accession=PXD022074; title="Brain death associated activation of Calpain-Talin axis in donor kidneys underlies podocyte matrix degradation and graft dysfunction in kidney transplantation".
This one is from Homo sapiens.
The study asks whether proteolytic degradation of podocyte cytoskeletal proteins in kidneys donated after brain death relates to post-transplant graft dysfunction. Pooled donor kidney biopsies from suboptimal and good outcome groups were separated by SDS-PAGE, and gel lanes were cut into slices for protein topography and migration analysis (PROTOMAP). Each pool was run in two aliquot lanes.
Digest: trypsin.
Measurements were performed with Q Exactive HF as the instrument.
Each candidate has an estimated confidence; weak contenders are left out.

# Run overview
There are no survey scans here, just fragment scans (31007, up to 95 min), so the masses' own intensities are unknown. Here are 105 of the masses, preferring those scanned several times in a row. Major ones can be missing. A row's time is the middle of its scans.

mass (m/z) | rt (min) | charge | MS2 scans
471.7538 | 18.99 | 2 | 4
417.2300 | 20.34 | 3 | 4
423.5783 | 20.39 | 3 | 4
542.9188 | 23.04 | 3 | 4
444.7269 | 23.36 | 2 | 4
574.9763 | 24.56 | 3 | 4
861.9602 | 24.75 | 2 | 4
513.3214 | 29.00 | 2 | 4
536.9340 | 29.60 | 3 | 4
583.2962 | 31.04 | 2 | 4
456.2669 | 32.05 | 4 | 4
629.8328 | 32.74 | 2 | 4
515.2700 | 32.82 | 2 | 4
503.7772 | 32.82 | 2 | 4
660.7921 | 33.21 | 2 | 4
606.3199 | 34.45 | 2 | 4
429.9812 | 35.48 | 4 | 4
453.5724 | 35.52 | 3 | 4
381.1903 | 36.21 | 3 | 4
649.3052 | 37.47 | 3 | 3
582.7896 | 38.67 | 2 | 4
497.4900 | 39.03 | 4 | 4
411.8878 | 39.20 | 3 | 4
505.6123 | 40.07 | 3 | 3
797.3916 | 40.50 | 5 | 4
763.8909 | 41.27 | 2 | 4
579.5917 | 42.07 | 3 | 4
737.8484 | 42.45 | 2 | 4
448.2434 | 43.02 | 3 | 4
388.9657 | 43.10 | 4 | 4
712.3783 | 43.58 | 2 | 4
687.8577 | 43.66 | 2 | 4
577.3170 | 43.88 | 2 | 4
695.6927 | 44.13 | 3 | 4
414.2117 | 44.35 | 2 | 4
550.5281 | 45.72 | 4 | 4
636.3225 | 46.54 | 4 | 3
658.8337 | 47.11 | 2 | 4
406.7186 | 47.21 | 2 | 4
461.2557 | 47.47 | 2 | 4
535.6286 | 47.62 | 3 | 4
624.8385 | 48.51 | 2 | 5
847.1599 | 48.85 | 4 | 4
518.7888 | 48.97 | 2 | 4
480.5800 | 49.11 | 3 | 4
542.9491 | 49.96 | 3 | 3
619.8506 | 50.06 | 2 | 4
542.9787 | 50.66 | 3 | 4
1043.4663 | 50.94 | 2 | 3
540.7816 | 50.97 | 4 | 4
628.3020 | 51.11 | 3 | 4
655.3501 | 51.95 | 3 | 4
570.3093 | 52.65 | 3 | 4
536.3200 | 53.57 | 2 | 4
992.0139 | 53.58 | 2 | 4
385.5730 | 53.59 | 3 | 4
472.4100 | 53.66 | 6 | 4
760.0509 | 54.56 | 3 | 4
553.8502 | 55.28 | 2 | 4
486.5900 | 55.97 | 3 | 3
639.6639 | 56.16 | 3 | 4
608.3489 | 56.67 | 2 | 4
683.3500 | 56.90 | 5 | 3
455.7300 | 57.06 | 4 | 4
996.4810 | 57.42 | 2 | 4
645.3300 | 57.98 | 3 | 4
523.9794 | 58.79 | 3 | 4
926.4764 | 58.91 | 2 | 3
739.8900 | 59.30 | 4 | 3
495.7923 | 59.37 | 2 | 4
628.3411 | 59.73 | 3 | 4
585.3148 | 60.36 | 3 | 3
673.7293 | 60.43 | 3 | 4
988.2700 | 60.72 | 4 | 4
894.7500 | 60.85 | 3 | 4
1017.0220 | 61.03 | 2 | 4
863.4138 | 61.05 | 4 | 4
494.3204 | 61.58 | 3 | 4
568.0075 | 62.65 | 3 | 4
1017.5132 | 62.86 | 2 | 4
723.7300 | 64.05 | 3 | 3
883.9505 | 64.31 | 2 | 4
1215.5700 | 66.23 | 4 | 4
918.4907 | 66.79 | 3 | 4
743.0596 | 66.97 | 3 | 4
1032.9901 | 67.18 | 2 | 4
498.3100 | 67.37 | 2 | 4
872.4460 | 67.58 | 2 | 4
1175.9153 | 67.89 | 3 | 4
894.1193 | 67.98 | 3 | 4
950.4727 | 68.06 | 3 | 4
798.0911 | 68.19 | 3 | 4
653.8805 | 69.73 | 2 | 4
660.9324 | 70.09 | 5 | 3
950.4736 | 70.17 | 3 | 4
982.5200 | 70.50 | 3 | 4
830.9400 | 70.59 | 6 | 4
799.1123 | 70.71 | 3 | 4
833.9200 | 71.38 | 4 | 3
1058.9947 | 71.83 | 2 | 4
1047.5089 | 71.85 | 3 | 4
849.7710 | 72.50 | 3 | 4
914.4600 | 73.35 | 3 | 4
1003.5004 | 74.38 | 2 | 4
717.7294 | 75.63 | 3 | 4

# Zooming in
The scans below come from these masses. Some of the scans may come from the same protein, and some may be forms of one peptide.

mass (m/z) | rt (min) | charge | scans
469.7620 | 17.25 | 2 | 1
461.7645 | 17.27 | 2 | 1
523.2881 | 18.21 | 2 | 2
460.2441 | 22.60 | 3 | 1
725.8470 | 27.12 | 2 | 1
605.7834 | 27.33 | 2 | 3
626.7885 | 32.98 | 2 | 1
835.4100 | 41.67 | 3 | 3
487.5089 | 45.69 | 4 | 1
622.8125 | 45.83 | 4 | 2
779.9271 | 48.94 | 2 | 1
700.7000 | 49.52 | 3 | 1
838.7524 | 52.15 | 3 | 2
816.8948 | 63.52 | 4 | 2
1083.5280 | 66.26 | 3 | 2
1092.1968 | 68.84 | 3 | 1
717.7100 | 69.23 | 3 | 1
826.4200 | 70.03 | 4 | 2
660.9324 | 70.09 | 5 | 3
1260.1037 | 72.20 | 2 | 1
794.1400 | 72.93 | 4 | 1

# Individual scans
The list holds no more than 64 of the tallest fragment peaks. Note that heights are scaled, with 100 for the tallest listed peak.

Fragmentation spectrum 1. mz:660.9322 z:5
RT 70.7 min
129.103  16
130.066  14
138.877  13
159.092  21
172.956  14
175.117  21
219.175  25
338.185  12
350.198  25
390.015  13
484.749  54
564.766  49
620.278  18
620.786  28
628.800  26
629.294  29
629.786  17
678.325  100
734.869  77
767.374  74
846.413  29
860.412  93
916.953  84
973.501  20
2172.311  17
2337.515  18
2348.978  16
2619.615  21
Assigned peaks: y1 +R 175.117; y6 2+ 350.198; y9 2+ +GPD 484.749; y10 2+ +C[Carbamidomethyl] 564.766; y11 2+ +Q 628.800; y12 2+ +V 678.325; y13 2+ +I 734.869; b12 2+ 767.374; b13 2+ +W 860.412; b14 2+ +I 916.953; b15 2+ +I 973.501; y11-NH3 2+ 620.278; immonium W 159.092
Candidates, best first:
* KYDEELEERLVEWIIVQC[Carbamidomethyl]GPDVGRPDR (confidence 90%)
From: Transgelin (TAGLN, Q01995)

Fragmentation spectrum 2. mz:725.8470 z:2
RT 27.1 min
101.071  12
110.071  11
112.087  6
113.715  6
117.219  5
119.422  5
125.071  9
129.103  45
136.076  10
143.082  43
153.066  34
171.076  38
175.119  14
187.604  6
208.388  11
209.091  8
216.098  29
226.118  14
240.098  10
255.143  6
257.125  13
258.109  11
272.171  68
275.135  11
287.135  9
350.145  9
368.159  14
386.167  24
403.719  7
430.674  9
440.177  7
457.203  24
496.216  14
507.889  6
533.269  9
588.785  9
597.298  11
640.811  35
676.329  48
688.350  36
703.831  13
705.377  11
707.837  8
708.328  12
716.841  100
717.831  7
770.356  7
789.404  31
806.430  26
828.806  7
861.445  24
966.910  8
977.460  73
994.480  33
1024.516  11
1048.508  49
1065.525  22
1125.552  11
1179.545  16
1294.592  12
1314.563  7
Assigned peaks: y1 +R 175.119; y2 +P 272.171; y6 705.377; y7 +T 806.430; y7 2+ 403.719; y9 +GM 994.480; y10 +A 1065.525; y10 2+ 533.269; y11 2+ +Q 597.298; y12 2+ +S 640.811; y13 2+ +A 676.329; b2 +[Acetyl]-GA 171.076; b3 +S 258.109; b4 +Q 386.167; b5 +A 457.203; y2-NH3 255.143; y6-NH3 688.350; y7-NH3 789.404; y9-NH3 977.460; y10-NH3 1048.508; y11-NH3 2+ 588.785; b2-H2O 153.066; b3-H2O 240.098; b4-H2O 368.159; b5-NH3 440.177; b6-H2O 496.216; a2 143.082; precursor-H2O 2+ 716.841; internal SQ 216.098; internal QAG 257.125; internal ASQ 287.135; immonium Q 101.071; immonium R-NH3 112.087; immonium Y 136.076
Candidates, best first:
* [Acetyl]-GASQAGMTGYGRPR (confidence 85%)
From: Transgelin (TAGLN, Q01995)

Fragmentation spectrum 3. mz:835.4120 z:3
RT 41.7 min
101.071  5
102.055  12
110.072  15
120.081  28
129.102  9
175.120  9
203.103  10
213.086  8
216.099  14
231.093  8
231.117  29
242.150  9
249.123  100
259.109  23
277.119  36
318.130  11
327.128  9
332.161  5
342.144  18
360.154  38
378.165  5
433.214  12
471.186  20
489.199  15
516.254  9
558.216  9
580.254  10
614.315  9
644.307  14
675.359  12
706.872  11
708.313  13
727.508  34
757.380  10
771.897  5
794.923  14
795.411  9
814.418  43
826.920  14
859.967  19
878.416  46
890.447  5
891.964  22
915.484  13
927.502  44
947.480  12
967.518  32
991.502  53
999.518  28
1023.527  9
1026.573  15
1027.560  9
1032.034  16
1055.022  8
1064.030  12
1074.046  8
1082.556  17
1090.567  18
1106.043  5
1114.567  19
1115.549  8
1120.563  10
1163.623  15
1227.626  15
Assigned peaks: y1 +R 175.120; y4 +GSN 433.214; y5 +M[Oxidation] 580.254; y6 +Q 708.313; y8 +GL 878.416; y9 +I 991.502; y10 +V 1090.567; y11 +H 1227.626; y11 2+ 614.315; y13 2+ +GK 706.872; y16 2+ +LQE 891.964; y18 2+ +SQ 999.518; y19 2+ +E 1064.030; y20 2+ +T 1114.567; b2 +EF 277.119; b3 +T 378.165; b13 2+ 757.380; y5-CH4SO 516.254; y8-CH4SO 814.418; y9-CH4SO 927.502; y10-CH4SO 1026.573; y11-CH4SO 1163.623; y15-NH3 2+ 826.920; y16-CH4SO 2+ 859.967; y17-NH3 2+ 947.480; y18-CH4SO 2+ 967.518; y19-CH4SO 2+ 1032.034; y19-H2O 2+ 1055.022; y20-CH4SO 2+ 1082.556; y20-NH3 2+ 1106.043; b2-H2O 259.109; b3-H2O 360.154; b4-H2O 489.199; b16-NH3 2+ 890.447; a1 102.055; a2 249.123; internal SQ 216.099; internal QL 242.150; internal TES 318.130; immonium Q 101.071; immonium H 110.072; immonium F 120.081
Candidates, best first:
* EFTESQLQEGKHVIGLQM[Oxidation]GSNR (confidence 99%)
From: Transgelin (TAGLN, Q01995)

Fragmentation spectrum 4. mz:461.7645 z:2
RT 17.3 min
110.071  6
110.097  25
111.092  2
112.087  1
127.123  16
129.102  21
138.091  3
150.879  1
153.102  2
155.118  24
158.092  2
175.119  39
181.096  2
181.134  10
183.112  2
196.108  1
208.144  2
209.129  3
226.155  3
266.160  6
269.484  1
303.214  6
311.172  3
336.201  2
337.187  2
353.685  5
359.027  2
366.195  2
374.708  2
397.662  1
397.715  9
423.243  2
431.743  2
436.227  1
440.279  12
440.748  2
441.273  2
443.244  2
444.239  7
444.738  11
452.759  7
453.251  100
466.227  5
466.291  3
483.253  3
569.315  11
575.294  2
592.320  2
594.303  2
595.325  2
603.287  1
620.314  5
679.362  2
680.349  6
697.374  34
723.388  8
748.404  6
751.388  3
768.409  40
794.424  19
Assigned peaks: y1 +R 175.119; y2 +K 303.214; y4 +EH 569.315; y5 +Q 697.374; y6 +A 768.409; b1 +[Delta:H(2)C(2)]-K 155.118; b2 +A 226.155; b4 +QE 483.253; b5 +H 620.314; b6 +K 748.404; b6 2+ 374.708; y1-NH3 158.092; y3-NH3 423.243; y5-H2O 679.362; y5-NH3 680.349; y6-NH3 751.388; b2-H2O 208.144; b2-NH3 209.129; b3-H2O 336.201; b3-NH3 337.187; b4-NH3 466.227; b5-NH3 603.287; b6-NH3 2+ 366.195; a1 127.123; a5 592.320; precursor-H2O 2+ 452.759; precursor-NH3 2+ 453.251; internal HK 266.160; immonium H 110.071; immonium R-NH3 112.087
Candidates, best first:
* [Delta:H(2)C(2)]-KAQEHKR (confidence 90%)
From: Transgelin (TAGLN, Q01995)

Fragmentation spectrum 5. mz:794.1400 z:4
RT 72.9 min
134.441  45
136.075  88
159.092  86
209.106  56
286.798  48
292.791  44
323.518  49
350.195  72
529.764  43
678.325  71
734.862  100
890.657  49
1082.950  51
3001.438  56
Assigned peaks: y6 2+ 350.195; y12 2+ 678.325; y13 2+ +I 734.862; immonium Y 136.075; immonium W 159.092
Candidates, best first:
* YDEELEERLVEWIIVQC[Carbamidomethyl]GPDVGRPDR with an M+1 precursor (confidence 60%)
From: Transgelin (TAGLN, Q01995), if the peptide is right

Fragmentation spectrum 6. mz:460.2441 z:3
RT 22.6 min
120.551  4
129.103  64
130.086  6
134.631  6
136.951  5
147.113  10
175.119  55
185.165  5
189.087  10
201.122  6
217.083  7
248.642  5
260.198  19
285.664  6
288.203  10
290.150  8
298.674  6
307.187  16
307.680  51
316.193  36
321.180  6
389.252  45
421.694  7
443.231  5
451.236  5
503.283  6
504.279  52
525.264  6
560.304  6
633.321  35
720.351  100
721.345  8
Assigned peaks: y1 +R 175.119; y2 +I 288.203; y3 +T 389.252; y4 +D 504.279; y5 +E 633.321; y6 +S 720.351; b5 560.304; internal DT-CO 189.087; internal TV 201.122; internal DT 217.083
Candidates, best first:
* KSKDTVSEDTIR (confidence 99%)
From: Ribosome-recycling factor, mitochondrial (MRRF, Q96E11)

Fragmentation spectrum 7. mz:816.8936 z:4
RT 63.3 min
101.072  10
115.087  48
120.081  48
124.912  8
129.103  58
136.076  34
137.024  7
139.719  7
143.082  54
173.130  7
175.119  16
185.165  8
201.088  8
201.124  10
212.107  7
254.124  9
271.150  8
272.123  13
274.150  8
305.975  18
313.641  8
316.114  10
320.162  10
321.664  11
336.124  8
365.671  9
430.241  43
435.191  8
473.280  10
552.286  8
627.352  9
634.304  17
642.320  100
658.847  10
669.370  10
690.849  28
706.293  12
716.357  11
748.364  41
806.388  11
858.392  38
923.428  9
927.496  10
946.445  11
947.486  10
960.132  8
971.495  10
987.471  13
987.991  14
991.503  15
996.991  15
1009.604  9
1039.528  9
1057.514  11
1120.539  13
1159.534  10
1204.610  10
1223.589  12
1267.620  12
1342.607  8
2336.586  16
Assigned peaks: y1 +R 175.119; y4 +AVQ 473.280; y7 +DM[Oxidation]A 806.388; y9 +GK 991.503; y10 +E 1120.539; y11 +F 1267.620; y11 2+ 634.304; y12 2+ +L 690.849; y13 2+ +D 748.364; y20 2+ 1159.534; y21 2+ +K 1223.589; y25 3+ 960.132; b2 +AA 143.082; b3 +E 272.123; b7 706.293; b9 +IK 947.486; y6-CH4SO 627.352; y9-CH4SO 927.496; y12-CH4SO 2+ 658.847; a2 115.087; internal TV-CO 173.130; internal AE 201.088; internal TV 201.124; internal AED 316.114; internal YGV 320.162; immonium Q 101.072; immonium F 120.081; immonium Y 136.076
Candidates, best first:
* AAEDYGVIKTDMFQTVDLFEGKDM[Oxidation]AAVQR (confidence 99%)
From: Transgelin (TAGLN, Q01995)

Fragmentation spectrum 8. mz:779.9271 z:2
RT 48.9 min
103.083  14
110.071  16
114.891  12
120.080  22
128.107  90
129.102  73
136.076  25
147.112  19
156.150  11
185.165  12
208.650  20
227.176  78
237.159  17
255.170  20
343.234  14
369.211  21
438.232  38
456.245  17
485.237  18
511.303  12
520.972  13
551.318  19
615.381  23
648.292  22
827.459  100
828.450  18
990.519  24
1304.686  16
Assigned peaks: y1 +K 147.112; y3 +PV 343.234; y6 +GSK 615.381; y8 +PD 827.459; y9 +Y 990.519; y12 +NSL 1304.686; b2 +[Acetyl]-LV 255.170; b3 +N 369.211; b4 +S 456.245; y1-H2O 129.102; b2-H2O 237.159; b4-H2O 438.232; b5-H2O 551.318; a1 128.107; a2 227.176; internal PDGSK 485.237; immonium Y 136.076
Candidates, best first:
* [Acetyl]-LVNSLYPDGSKPVK (confidence 90%)
From: Transgelin (TAGLN, Q01995)

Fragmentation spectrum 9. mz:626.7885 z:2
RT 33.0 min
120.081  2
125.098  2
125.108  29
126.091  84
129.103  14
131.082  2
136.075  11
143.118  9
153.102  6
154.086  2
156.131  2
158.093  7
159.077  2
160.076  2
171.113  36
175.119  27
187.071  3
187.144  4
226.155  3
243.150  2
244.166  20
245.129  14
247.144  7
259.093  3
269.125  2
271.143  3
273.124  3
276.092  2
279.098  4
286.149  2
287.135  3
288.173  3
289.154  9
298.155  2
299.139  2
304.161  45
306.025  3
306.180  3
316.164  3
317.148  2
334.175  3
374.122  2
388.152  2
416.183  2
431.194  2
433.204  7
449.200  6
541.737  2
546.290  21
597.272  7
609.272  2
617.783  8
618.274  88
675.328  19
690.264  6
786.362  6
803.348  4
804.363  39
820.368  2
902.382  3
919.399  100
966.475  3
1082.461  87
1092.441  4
Assigned peaks: y1 +R 175.119; y2 +E 304.161; y3 +E 433.204; y4 +L 546.290; y5 +E 675.328; y6 +E 804.363; y7 +D 919.399; y8 +Y 1082.461; y8 2+ 541.737; b1 +[Acetyl]-K 171.113; b2 +Y 334.175; b3 +D 449.200; b6 +EEL 820.368; y1-NH3 158.093; y2-H2O 286.149; y2-NH3 287.135; y3-NH3 416.183; y6-H2O 786.362; y7-NH3 902.382; b2-H2O 316.164; b2-NH3 317.148; b3-H2O 431.194; b5-NH3 690.264; b6-NH3 803.348; a1 143.118; a2 306.180; precursor-H2O 2+ 617.783; precursor-NH3 2+ 618.274; internal EE 259.093; internal YD 279.098; immonium Y 136.075
Candidates, best first:
* [Acetyl]-KYDEELEER (confidence 90%)
From: Transgelin (TAGLN, Q01995)

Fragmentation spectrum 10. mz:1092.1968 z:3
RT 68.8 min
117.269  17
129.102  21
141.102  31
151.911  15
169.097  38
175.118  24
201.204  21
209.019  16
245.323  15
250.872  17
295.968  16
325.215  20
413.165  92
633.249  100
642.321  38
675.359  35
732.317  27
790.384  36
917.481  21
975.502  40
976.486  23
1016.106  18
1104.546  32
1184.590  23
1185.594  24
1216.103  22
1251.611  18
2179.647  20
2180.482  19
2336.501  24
Assigned peaks: y1 +R 175.118; y6 675.359; y7 +D 790.384; y9 +GK 975.502; y10 +E 1104.546; y11 +F 1251.611; b2 +[Delta:H(2)C(2)]-AA 169.097; b4 +ED 413.165; b6 +YG 633.249; b7 +V 732.317; a2 141.102
Candidates, best first:
* [Delta:H(2)C(2)]-AAEDYGVIKTDMFQTVDLFEGKDMAAVQR (confidence 40%)
From: Transgelin (TAGLN, Q01995), if the peptide is right

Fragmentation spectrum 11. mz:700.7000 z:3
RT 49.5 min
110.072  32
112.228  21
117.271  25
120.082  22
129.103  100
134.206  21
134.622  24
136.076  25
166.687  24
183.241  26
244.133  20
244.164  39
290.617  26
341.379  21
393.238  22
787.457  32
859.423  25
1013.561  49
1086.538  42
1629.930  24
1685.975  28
Assigned peaks: y7 787.457; y9 +PE 1013.561; b8 859.423; b10 +LN 1086.538
Candidates, best first:
* AIRESGMNLNPEVEGTLIR with an M+1 precursor (confidence 60%)
From: Ribosome-recycling factor, mitochondrial (MRRF, Q96E11), if the peptide is right

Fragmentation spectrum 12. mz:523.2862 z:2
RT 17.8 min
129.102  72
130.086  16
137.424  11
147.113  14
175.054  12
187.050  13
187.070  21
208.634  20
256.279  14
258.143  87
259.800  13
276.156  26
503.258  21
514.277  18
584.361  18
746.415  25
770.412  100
Assigned peaks: y1 +K 147.113; y2 +E 276.156; y6 746.415; b2 +GE 187.070; b7 770.412; y1-H2O 129.102; y1-NH3 130.086; y2-H2O 258.143; precursor-H2O 2+ 514.277
Candidates, best first:
* GEIARKDEK (confidence 85%)

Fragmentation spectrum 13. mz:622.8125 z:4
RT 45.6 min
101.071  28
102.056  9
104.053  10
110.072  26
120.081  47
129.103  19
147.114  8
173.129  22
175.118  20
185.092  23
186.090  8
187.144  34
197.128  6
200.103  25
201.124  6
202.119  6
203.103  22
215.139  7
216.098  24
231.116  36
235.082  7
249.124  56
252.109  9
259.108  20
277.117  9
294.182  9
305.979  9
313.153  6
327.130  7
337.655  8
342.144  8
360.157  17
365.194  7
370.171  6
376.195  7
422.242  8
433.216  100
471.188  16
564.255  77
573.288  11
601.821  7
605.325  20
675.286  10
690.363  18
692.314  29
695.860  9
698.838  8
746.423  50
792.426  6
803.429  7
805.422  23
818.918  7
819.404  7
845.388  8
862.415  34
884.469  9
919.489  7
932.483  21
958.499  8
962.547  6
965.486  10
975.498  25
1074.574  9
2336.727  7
Compared with scan 3, the neutral mass is about 15.99 Da lighter. Shared peaks include that scan's b2, y1 and y4. Shifted by that mass: that scan's y5 to 564.255, y6 to 692.314, y8 to 862.415, y9 to 975.498, y10 to 1074.574.
Assigned peaks: y1 +R 175.118; y3 +SN 376.195; y4 +G 433.216; y5 +M 564.255; y6 +Q 692.314; y8 +GL 862.415; y9 +I 975.498; y10 +V 1074.574; b2 +EF 277.117; y6-NH3 675.286; y6-H2O 2+ 337.655; y8-NH3 845.388; y13-NH3 2+ 690.363; y15-NH3 2+ 818.918; b2-H2O 259.108; b3-H2O 360.157; b12-H2O 2+ 698.838; a1 102.056; a2 249.124; internal SQ 216.098; immonium Q 101.071; immonium M 104.053; immonium H 110.072; immonium F 120.081
Candidates, best first:
* EFTESQLQEGKHVIGLQMGSNR (confidence 90%)
From: Transgelin (TAGLN, Q01995)

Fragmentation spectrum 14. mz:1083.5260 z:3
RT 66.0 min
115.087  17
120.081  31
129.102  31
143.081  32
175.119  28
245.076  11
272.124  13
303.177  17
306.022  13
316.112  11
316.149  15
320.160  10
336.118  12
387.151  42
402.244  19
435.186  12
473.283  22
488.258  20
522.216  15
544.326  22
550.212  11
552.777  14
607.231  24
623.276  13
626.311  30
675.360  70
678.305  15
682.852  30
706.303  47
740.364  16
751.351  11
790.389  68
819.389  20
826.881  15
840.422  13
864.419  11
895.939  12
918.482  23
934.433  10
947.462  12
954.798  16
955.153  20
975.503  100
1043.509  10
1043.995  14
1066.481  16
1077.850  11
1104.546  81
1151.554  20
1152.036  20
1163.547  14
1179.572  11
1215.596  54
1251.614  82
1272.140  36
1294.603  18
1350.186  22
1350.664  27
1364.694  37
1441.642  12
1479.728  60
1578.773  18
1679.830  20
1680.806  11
Against scan 7, this peptide measures about 15.99 Da lighter. The peaks in common include scan 7's b2, b3, b7, y1 and y4. Shifted by that mass, divided by the ion's charge: scan 7's y7 to 790.389, y9 to 975.503, y10 to 1104.546, y11 to 1251.614, y11 2+ to 626.311.
Assigned peaks: y1 +R 175.119; y2 +Q 303.177; y3 +V 402.244; y4 +A 473.283; y5 +A 544.326; y6 +M 675.360; y7 +D 790.389; y8 +K 918.482; y9 +G 975.503; y9 2+ 488.258; y10 +E 1104.546; y10 2+ 552.777; y11 +F 1251.614; y11 2+ 626.311; y12 +L 1364.694; y12 2+ 682.852; y13 +D 1479.728; y13 2+ 740.364; y14 +V 1578.773; y15 +T 1679.830; y15 2+ 840.422; y18 2+ +MFQ 1043.509; y20 2+ +TD 1151.554; y21 2+ +K 1215.596; y22 2+ +I 1272.140; y24 2+ +GV 1350.186; b2 +AA 143.081; b3 +E 272.124; b4 +D 387.151; b5 +Y 550.212; b6 +G 607.231; b7 +V 706.303; b8 +I 819.389; b11 +KTD 1163.547; b12 +M 1294.603; y16-NH3 2+ 895.939; b15-H2O 2+ 826.881; b17-NH3 2+ 934.433; a2 115.087; a5 522.216; a7 678.305; precursor-NH3 3+ 1077.850; internal ED 245.076; internal AED 316.112; internal TVD 316.149; internal YGV 320.160; internal DYG 336.118; internal DYGV 435.186; immonium F 120.081
Candidates, best first:
* AAEDYGVIKTDMFQTVDLFEGKDMAAVQR (confidence 99%)
From: Transgelin (TAGLN, Q01995)

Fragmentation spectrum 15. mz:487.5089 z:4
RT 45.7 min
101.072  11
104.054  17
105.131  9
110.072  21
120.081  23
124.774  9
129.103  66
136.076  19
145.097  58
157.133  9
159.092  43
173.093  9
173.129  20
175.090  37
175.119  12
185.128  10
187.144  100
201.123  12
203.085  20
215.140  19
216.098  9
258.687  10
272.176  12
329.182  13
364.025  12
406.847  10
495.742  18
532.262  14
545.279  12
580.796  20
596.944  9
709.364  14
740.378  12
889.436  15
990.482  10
Assigned peaks: y1 +R 175.119; y4 +GHY 532.262; y7 +KND 889.436; y8 +T 990.482; y8 2+ 495.742; y9 2+ +V 545.279; y10 2+ +A 580.796; y13 2+ +GSL 709.364; b2 +TL 215.140; a2 187.144; internal AL-CO 157.133; internal SL-CO 173.129; internal MA-CO 175.090; internal AL 185.128; internal SL 201.123; internal MA 203.085; internal ALGS 329.182; immonium M 104.054; immonium H 110.072; immonium Y 136.076
Candidates, best first:
* TLMALGSLAVTKNDGHYR (confidence 90%)
From: Transgelin (TAGLN, Q01995)

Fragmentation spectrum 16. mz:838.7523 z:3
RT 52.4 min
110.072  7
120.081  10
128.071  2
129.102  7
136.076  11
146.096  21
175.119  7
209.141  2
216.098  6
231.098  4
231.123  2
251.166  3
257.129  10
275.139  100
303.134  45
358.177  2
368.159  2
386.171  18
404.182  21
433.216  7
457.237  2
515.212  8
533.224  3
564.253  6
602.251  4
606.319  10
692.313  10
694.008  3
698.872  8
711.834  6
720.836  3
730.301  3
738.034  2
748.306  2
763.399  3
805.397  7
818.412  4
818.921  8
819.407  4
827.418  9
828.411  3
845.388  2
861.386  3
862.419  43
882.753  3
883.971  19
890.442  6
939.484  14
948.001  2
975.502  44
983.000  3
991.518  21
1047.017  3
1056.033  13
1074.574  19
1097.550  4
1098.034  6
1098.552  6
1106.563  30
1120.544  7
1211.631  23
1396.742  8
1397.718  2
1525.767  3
Against scan 13, the neutral mass is about 26.01 Da heavier. Shared peaks include scan 13's y1, y4, y5, y6, y8, y9 and y10. Shifted by that mass: scan 13's b2 to 303.134.
Assigned peaks: y1 +R 175.119; y4 +GSN 433.216; y5 +M 564.253; y6 +Q 692.313; y7 +L 805.397; y8 +G 862.419; y9 +I 975.502; y10 +V 1074.574; y11 +H 1211.631; y11 2+ 606.319; y13 +GK 1396.742; y13 2+ 698.872; y14 +E 1525.767; y14 2+ 763.399; y15 2+ +Q 827.418; y16 2+ +L 883.971; y17 2+ +Q 948.001; y18 2+ +S 991.518; y19 2+ +E 1056.033; y20 2+ +T 1106.563; b2 +[Delta:H(2)C(2)]-EF 303.134; b3 +T 404.182; b4 +E 533.224; b6 +SQ 748.306; b7 +L 861.386; b12 2+ 720.836; y3-H2O 358.177; y8-NH3 845.388; y15-NH3 2+ 818.921; y17-NH3 2+ 939.484; y18-NH3 2+ 983.000; y19-H2O 2+ 1047.017; y20-H2O 2+ 1097.550; y20-NH3 2+ 1098.034; b3-H2O 386.171; b4-H2O 515.212; b5-H2O 602.251; b6-H2O 730.301; b12-H2O 2+ 711.834; b14-NH3 2+ 818.412; a1 128.071; a2 275.139; internal SQ 216.098; internal TE 231.098; internal SQLQ 457.237; immonium H 110.072; immonium F 120.081
Candidates, best first:
* [Delta:H(2)C(2)]-EFTESQLQEGKHVIGLQMGSNR (confidence 90%)
From: Transgelin (TAGLN, Q01995)

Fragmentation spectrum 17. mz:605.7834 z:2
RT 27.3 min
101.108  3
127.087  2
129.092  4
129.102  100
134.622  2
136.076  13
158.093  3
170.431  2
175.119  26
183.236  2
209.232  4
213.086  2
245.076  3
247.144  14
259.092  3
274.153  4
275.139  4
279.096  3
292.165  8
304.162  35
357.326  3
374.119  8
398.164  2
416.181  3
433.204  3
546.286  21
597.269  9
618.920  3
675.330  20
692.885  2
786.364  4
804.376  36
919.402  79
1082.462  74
Against scan 9, this peptide measures about 42.01 Da lighter. Recurring here: that scan's y1, y2, y3, y4, y5, y6, y7 and y8. Moved by the same mass: scan 9's b2 to 292.165.
Assigned peaks: y1 +R 175.119; y2 +E 304.162; y3 +E 433.204; y4 +L 546.286; y5 +E 675.330; y6 +E 804.376; y7 +D 919.402; y8 +Y 1082.462; b2 +KY 292.165; y1-NH3 158.093; y3-NH3 416.181; y6-H2O 786.364; b2-H2O 274.153; b2-NH3 275.139; a1 101.108; precursor-NH3 2+ 597.269; internal DE 245.076; internal EE 259.092; internal YD 279.096; internal DEE 374.119; immonium Y 136.076
Candidates, best first:
* KYDEELEER (confidence 99%)
From: Transgelin (TAGLN, Q01995)

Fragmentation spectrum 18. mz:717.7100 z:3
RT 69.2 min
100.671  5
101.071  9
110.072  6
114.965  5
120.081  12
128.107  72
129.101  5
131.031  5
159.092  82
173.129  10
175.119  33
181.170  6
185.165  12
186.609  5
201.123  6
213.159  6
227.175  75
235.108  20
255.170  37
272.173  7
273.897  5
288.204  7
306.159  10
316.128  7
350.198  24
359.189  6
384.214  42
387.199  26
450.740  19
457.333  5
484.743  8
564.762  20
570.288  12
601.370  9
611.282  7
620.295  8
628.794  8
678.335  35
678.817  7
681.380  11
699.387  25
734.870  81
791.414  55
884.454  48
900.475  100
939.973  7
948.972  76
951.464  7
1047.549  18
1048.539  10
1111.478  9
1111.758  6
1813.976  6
Relative to scan 1, the neutral mass is about 1149.52 Da lighter. The peaks in common include that scan's y1, y6 2+, y9 2+, y10 2+, y11 2+, y12 2+ and y13 2+.
Assigned peaks: y1 +R 175.119; y3 +PD 387.199; y6 +VGR 699.387; y6 2+ 350.198; y9 2+ +GPD 484.743; y10 2+ +C[Carbamidomethyl] 564.762; y11 2+ +Q 628.794; y12 2+ +V 678.335; y13 2+ +I 734.870; y14 2+ +I 791.414; y15 2+ +W 884.454; y16 2+ +E 948.972; b2 +[Acetyl]-LV 255.170; b3 +E 384.214; b4 +W 570.288; y6-H2O 681.380; y9-NH3 951.464; y10-NH3 1111.478; y16-H2O 2+ 939.973; a1 128.107; a2 227.175; internal IV-CO 185.165; internal IV 213.159; internal EW 316.128; immonium Q 101.071; immonium W 159.092
Candidates, best first:
* [Acetyl]-LVEWIIVQC[Carbamidomethyl]GPDVGRPDR (confidence 85%)
From: Transgelin (TAGLN, Q01995)

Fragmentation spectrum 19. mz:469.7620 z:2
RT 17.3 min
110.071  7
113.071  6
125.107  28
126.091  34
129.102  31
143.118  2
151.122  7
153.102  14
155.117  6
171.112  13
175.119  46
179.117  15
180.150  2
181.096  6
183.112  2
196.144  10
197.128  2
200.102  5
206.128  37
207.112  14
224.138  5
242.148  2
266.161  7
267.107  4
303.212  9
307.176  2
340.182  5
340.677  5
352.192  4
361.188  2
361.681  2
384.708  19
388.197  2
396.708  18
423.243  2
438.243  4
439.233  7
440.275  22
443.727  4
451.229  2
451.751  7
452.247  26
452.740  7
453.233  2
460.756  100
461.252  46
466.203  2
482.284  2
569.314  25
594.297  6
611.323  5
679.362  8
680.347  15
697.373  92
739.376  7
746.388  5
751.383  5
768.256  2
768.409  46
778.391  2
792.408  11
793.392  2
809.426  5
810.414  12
Compared with scan 4, the neutral mass is about 16.00 Da heavier. Shared peaks include that scan's y1, y2, y4, y5 and y6. Moved by the same mass: scan 4's b1 to 171.112, b2 to 242.148.
Assigned peaks: y1 +R 175.119; y2 +K 303.212; y3 +H 440.275; y4 +E 569.314; y5 +Q 697.373; y6 +A 768.409; y6 2+ 384.708; b1 +[Acetyl]-K 171.112; b2 +A 242.148; y3-NH3 423.243; y5-H2O 679.362; y5-NH3 680.347; y5-H2O 2+ 340.182; y5-NH3 2+ 340.677; y6-NH3 751.383; b2-H2O 224.138; b6-H2O 746.388; a1 143.118; precursor-H2O 2+ 460.756; precursor-NH3 2+ 461.252; internal AQ 200.102; internal HK 266.161; internal EH 267.107; internal AQEH 466.203; immonium H 110.071
Candidates, best first:
* [Acetyl]-KAQEHKR (confidence 90%)
From: Transgelin (TAGLN, Q01995)

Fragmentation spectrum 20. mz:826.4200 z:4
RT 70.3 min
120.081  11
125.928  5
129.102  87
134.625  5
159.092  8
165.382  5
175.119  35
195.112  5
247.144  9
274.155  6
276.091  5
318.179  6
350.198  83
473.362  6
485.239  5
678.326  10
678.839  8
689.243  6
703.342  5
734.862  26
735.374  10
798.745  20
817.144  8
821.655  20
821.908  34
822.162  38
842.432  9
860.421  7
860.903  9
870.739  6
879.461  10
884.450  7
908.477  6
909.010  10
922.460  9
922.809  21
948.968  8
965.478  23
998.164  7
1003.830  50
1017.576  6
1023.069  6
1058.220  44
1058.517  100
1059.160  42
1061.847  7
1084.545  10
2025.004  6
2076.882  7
Assigned peaks: y1 +R 175.119; y6 2+ 350.198; y12 2+ 678.326; y13 2+ +I 734.862; y15 2+ +WI 884.450; y16 2+ +E 948.968; y20 3+ 798.745; y22 3+ +LE 879.461; y23 3+ +E 922.460; y24 3+ +E 965.478; y25 3+ +D 1003.830; b13 2+ 860.421; b2-H2O 274.155; precursor-NH3 4+ 821.655; immonium W 159.092; precursor-NH3 4+ M+1 821.908; precursor-NH3 4+ M+2 822.162
Candidates, best first:
* KYDEELEERLVEWIIVQC[Carbamidomethyl]GPDVGRPDR with an M+2 precursor (confidence 90%)
From: Transgelin (TAGLN, Q01995)

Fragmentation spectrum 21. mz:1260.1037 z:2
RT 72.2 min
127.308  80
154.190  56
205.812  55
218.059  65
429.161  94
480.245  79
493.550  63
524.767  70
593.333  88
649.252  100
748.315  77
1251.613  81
Assigned peaks: y4 480.245; y5 +L 593.333; b4 429.161; b6 +YG 649.252; b7 +V 748.315
Candidates, best first:
* [Acetyl]-AAEDYGVIKTDMFQTVDLFEGK (confidence 35%)
From: Transgelin (TAGLN, Q01995), if the peptide is right

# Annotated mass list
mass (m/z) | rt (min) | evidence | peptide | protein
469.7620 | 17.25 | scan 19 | [Acetyl]-KAQEHKR | TAGLN
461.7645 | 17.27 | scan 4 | [Delta:H(2)C(2)]-KAQEHKR | TAGLN
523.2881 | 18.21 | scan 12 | GEIARKDEK | -
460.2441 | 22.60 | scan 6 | KSKDTVSEDTIR | MRRF
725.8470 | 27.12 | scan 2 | [Acetyl]-GASQAGMTGYGRPR | TAGLN
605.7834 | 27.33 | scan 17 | KYDEELEER | TAGLN
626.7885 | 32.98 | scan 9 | [Acetyl]-KYDEELEER | TAGLN
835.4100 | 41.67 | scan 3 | EFTESQLQEGKHVIGLQM[Oxidation]GSNR | TAGLN
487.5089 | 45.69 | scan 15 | TLMALGSLAVTKNDGHYR | TAGLN
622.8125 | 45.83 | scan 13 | EFTESQLQEGKHVIGLQMGSNR | TAGLN
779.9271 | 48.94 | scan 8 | [Acetyl]-LVNSLYPDGSKPVK | TAGLN
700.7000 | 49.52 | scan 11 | AIRESGMNLNPEVEGTLIR with an M+1 precursor (uncertain) | MRRF, if the peptide is right
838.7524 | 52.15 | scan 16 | [Delta:H(2)C(2)]-EFTESQLQEGKHVIGLQMGSNR | TAGLN
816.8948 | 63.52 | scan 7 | AAEDYGVIKTDMFQTVDLFEGKDM[Oxidation]AAVQR | TAGLN
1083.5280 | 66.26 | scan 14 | AAEDYGVIKTDMFQTVDLFEGKDMAAVQR | TAGLN
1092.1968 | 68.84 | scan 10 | [Delta:H(2)C(2)]-AAEDYGVIKTDMFQTVDLFEGKDMAAVQR (only a guess) | TAGLN, if the peptide is right
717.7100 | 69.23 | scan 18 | [Acetyl]-LVEWIIVQC[Carbamidomethyl]GPDVGRPDR | TAGLN
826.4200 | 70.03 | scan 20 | KYDEELEERLVEWIIVQC[Carbamidomethyl]GPDVGRPDR with an M+2 precursor | TAGLN
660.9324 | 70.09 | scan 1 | KYDEELEERLVEWIIVQC[Carbamidomethyl]GPDVGRPDR | TAGLN
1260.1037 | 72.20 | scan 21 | [Acetyl]-AAEDYGVIKTDMFQTVDLFEGK (only a guess) | TAGLN, if the peptide is right
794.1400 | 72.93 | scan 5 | YDEELEERLVEWIIVQC[Carbamidomethyl]GPDVGRPDR with an M+1 precursor (uncertain) | TAGLN, if the peptide is right

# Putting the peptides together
- Scans 1, 2, 3, 4, 7, 8, 9, 13, 14, 15, 16, 17, 18, 19 and 20: 9 peptides of Transgelin (TAGLN, Q01995). These scans cover residues 21-47, 65-78, 100-146 and 155-197 of its 201 residues. Scans 5, 10 and 21 may belong here too.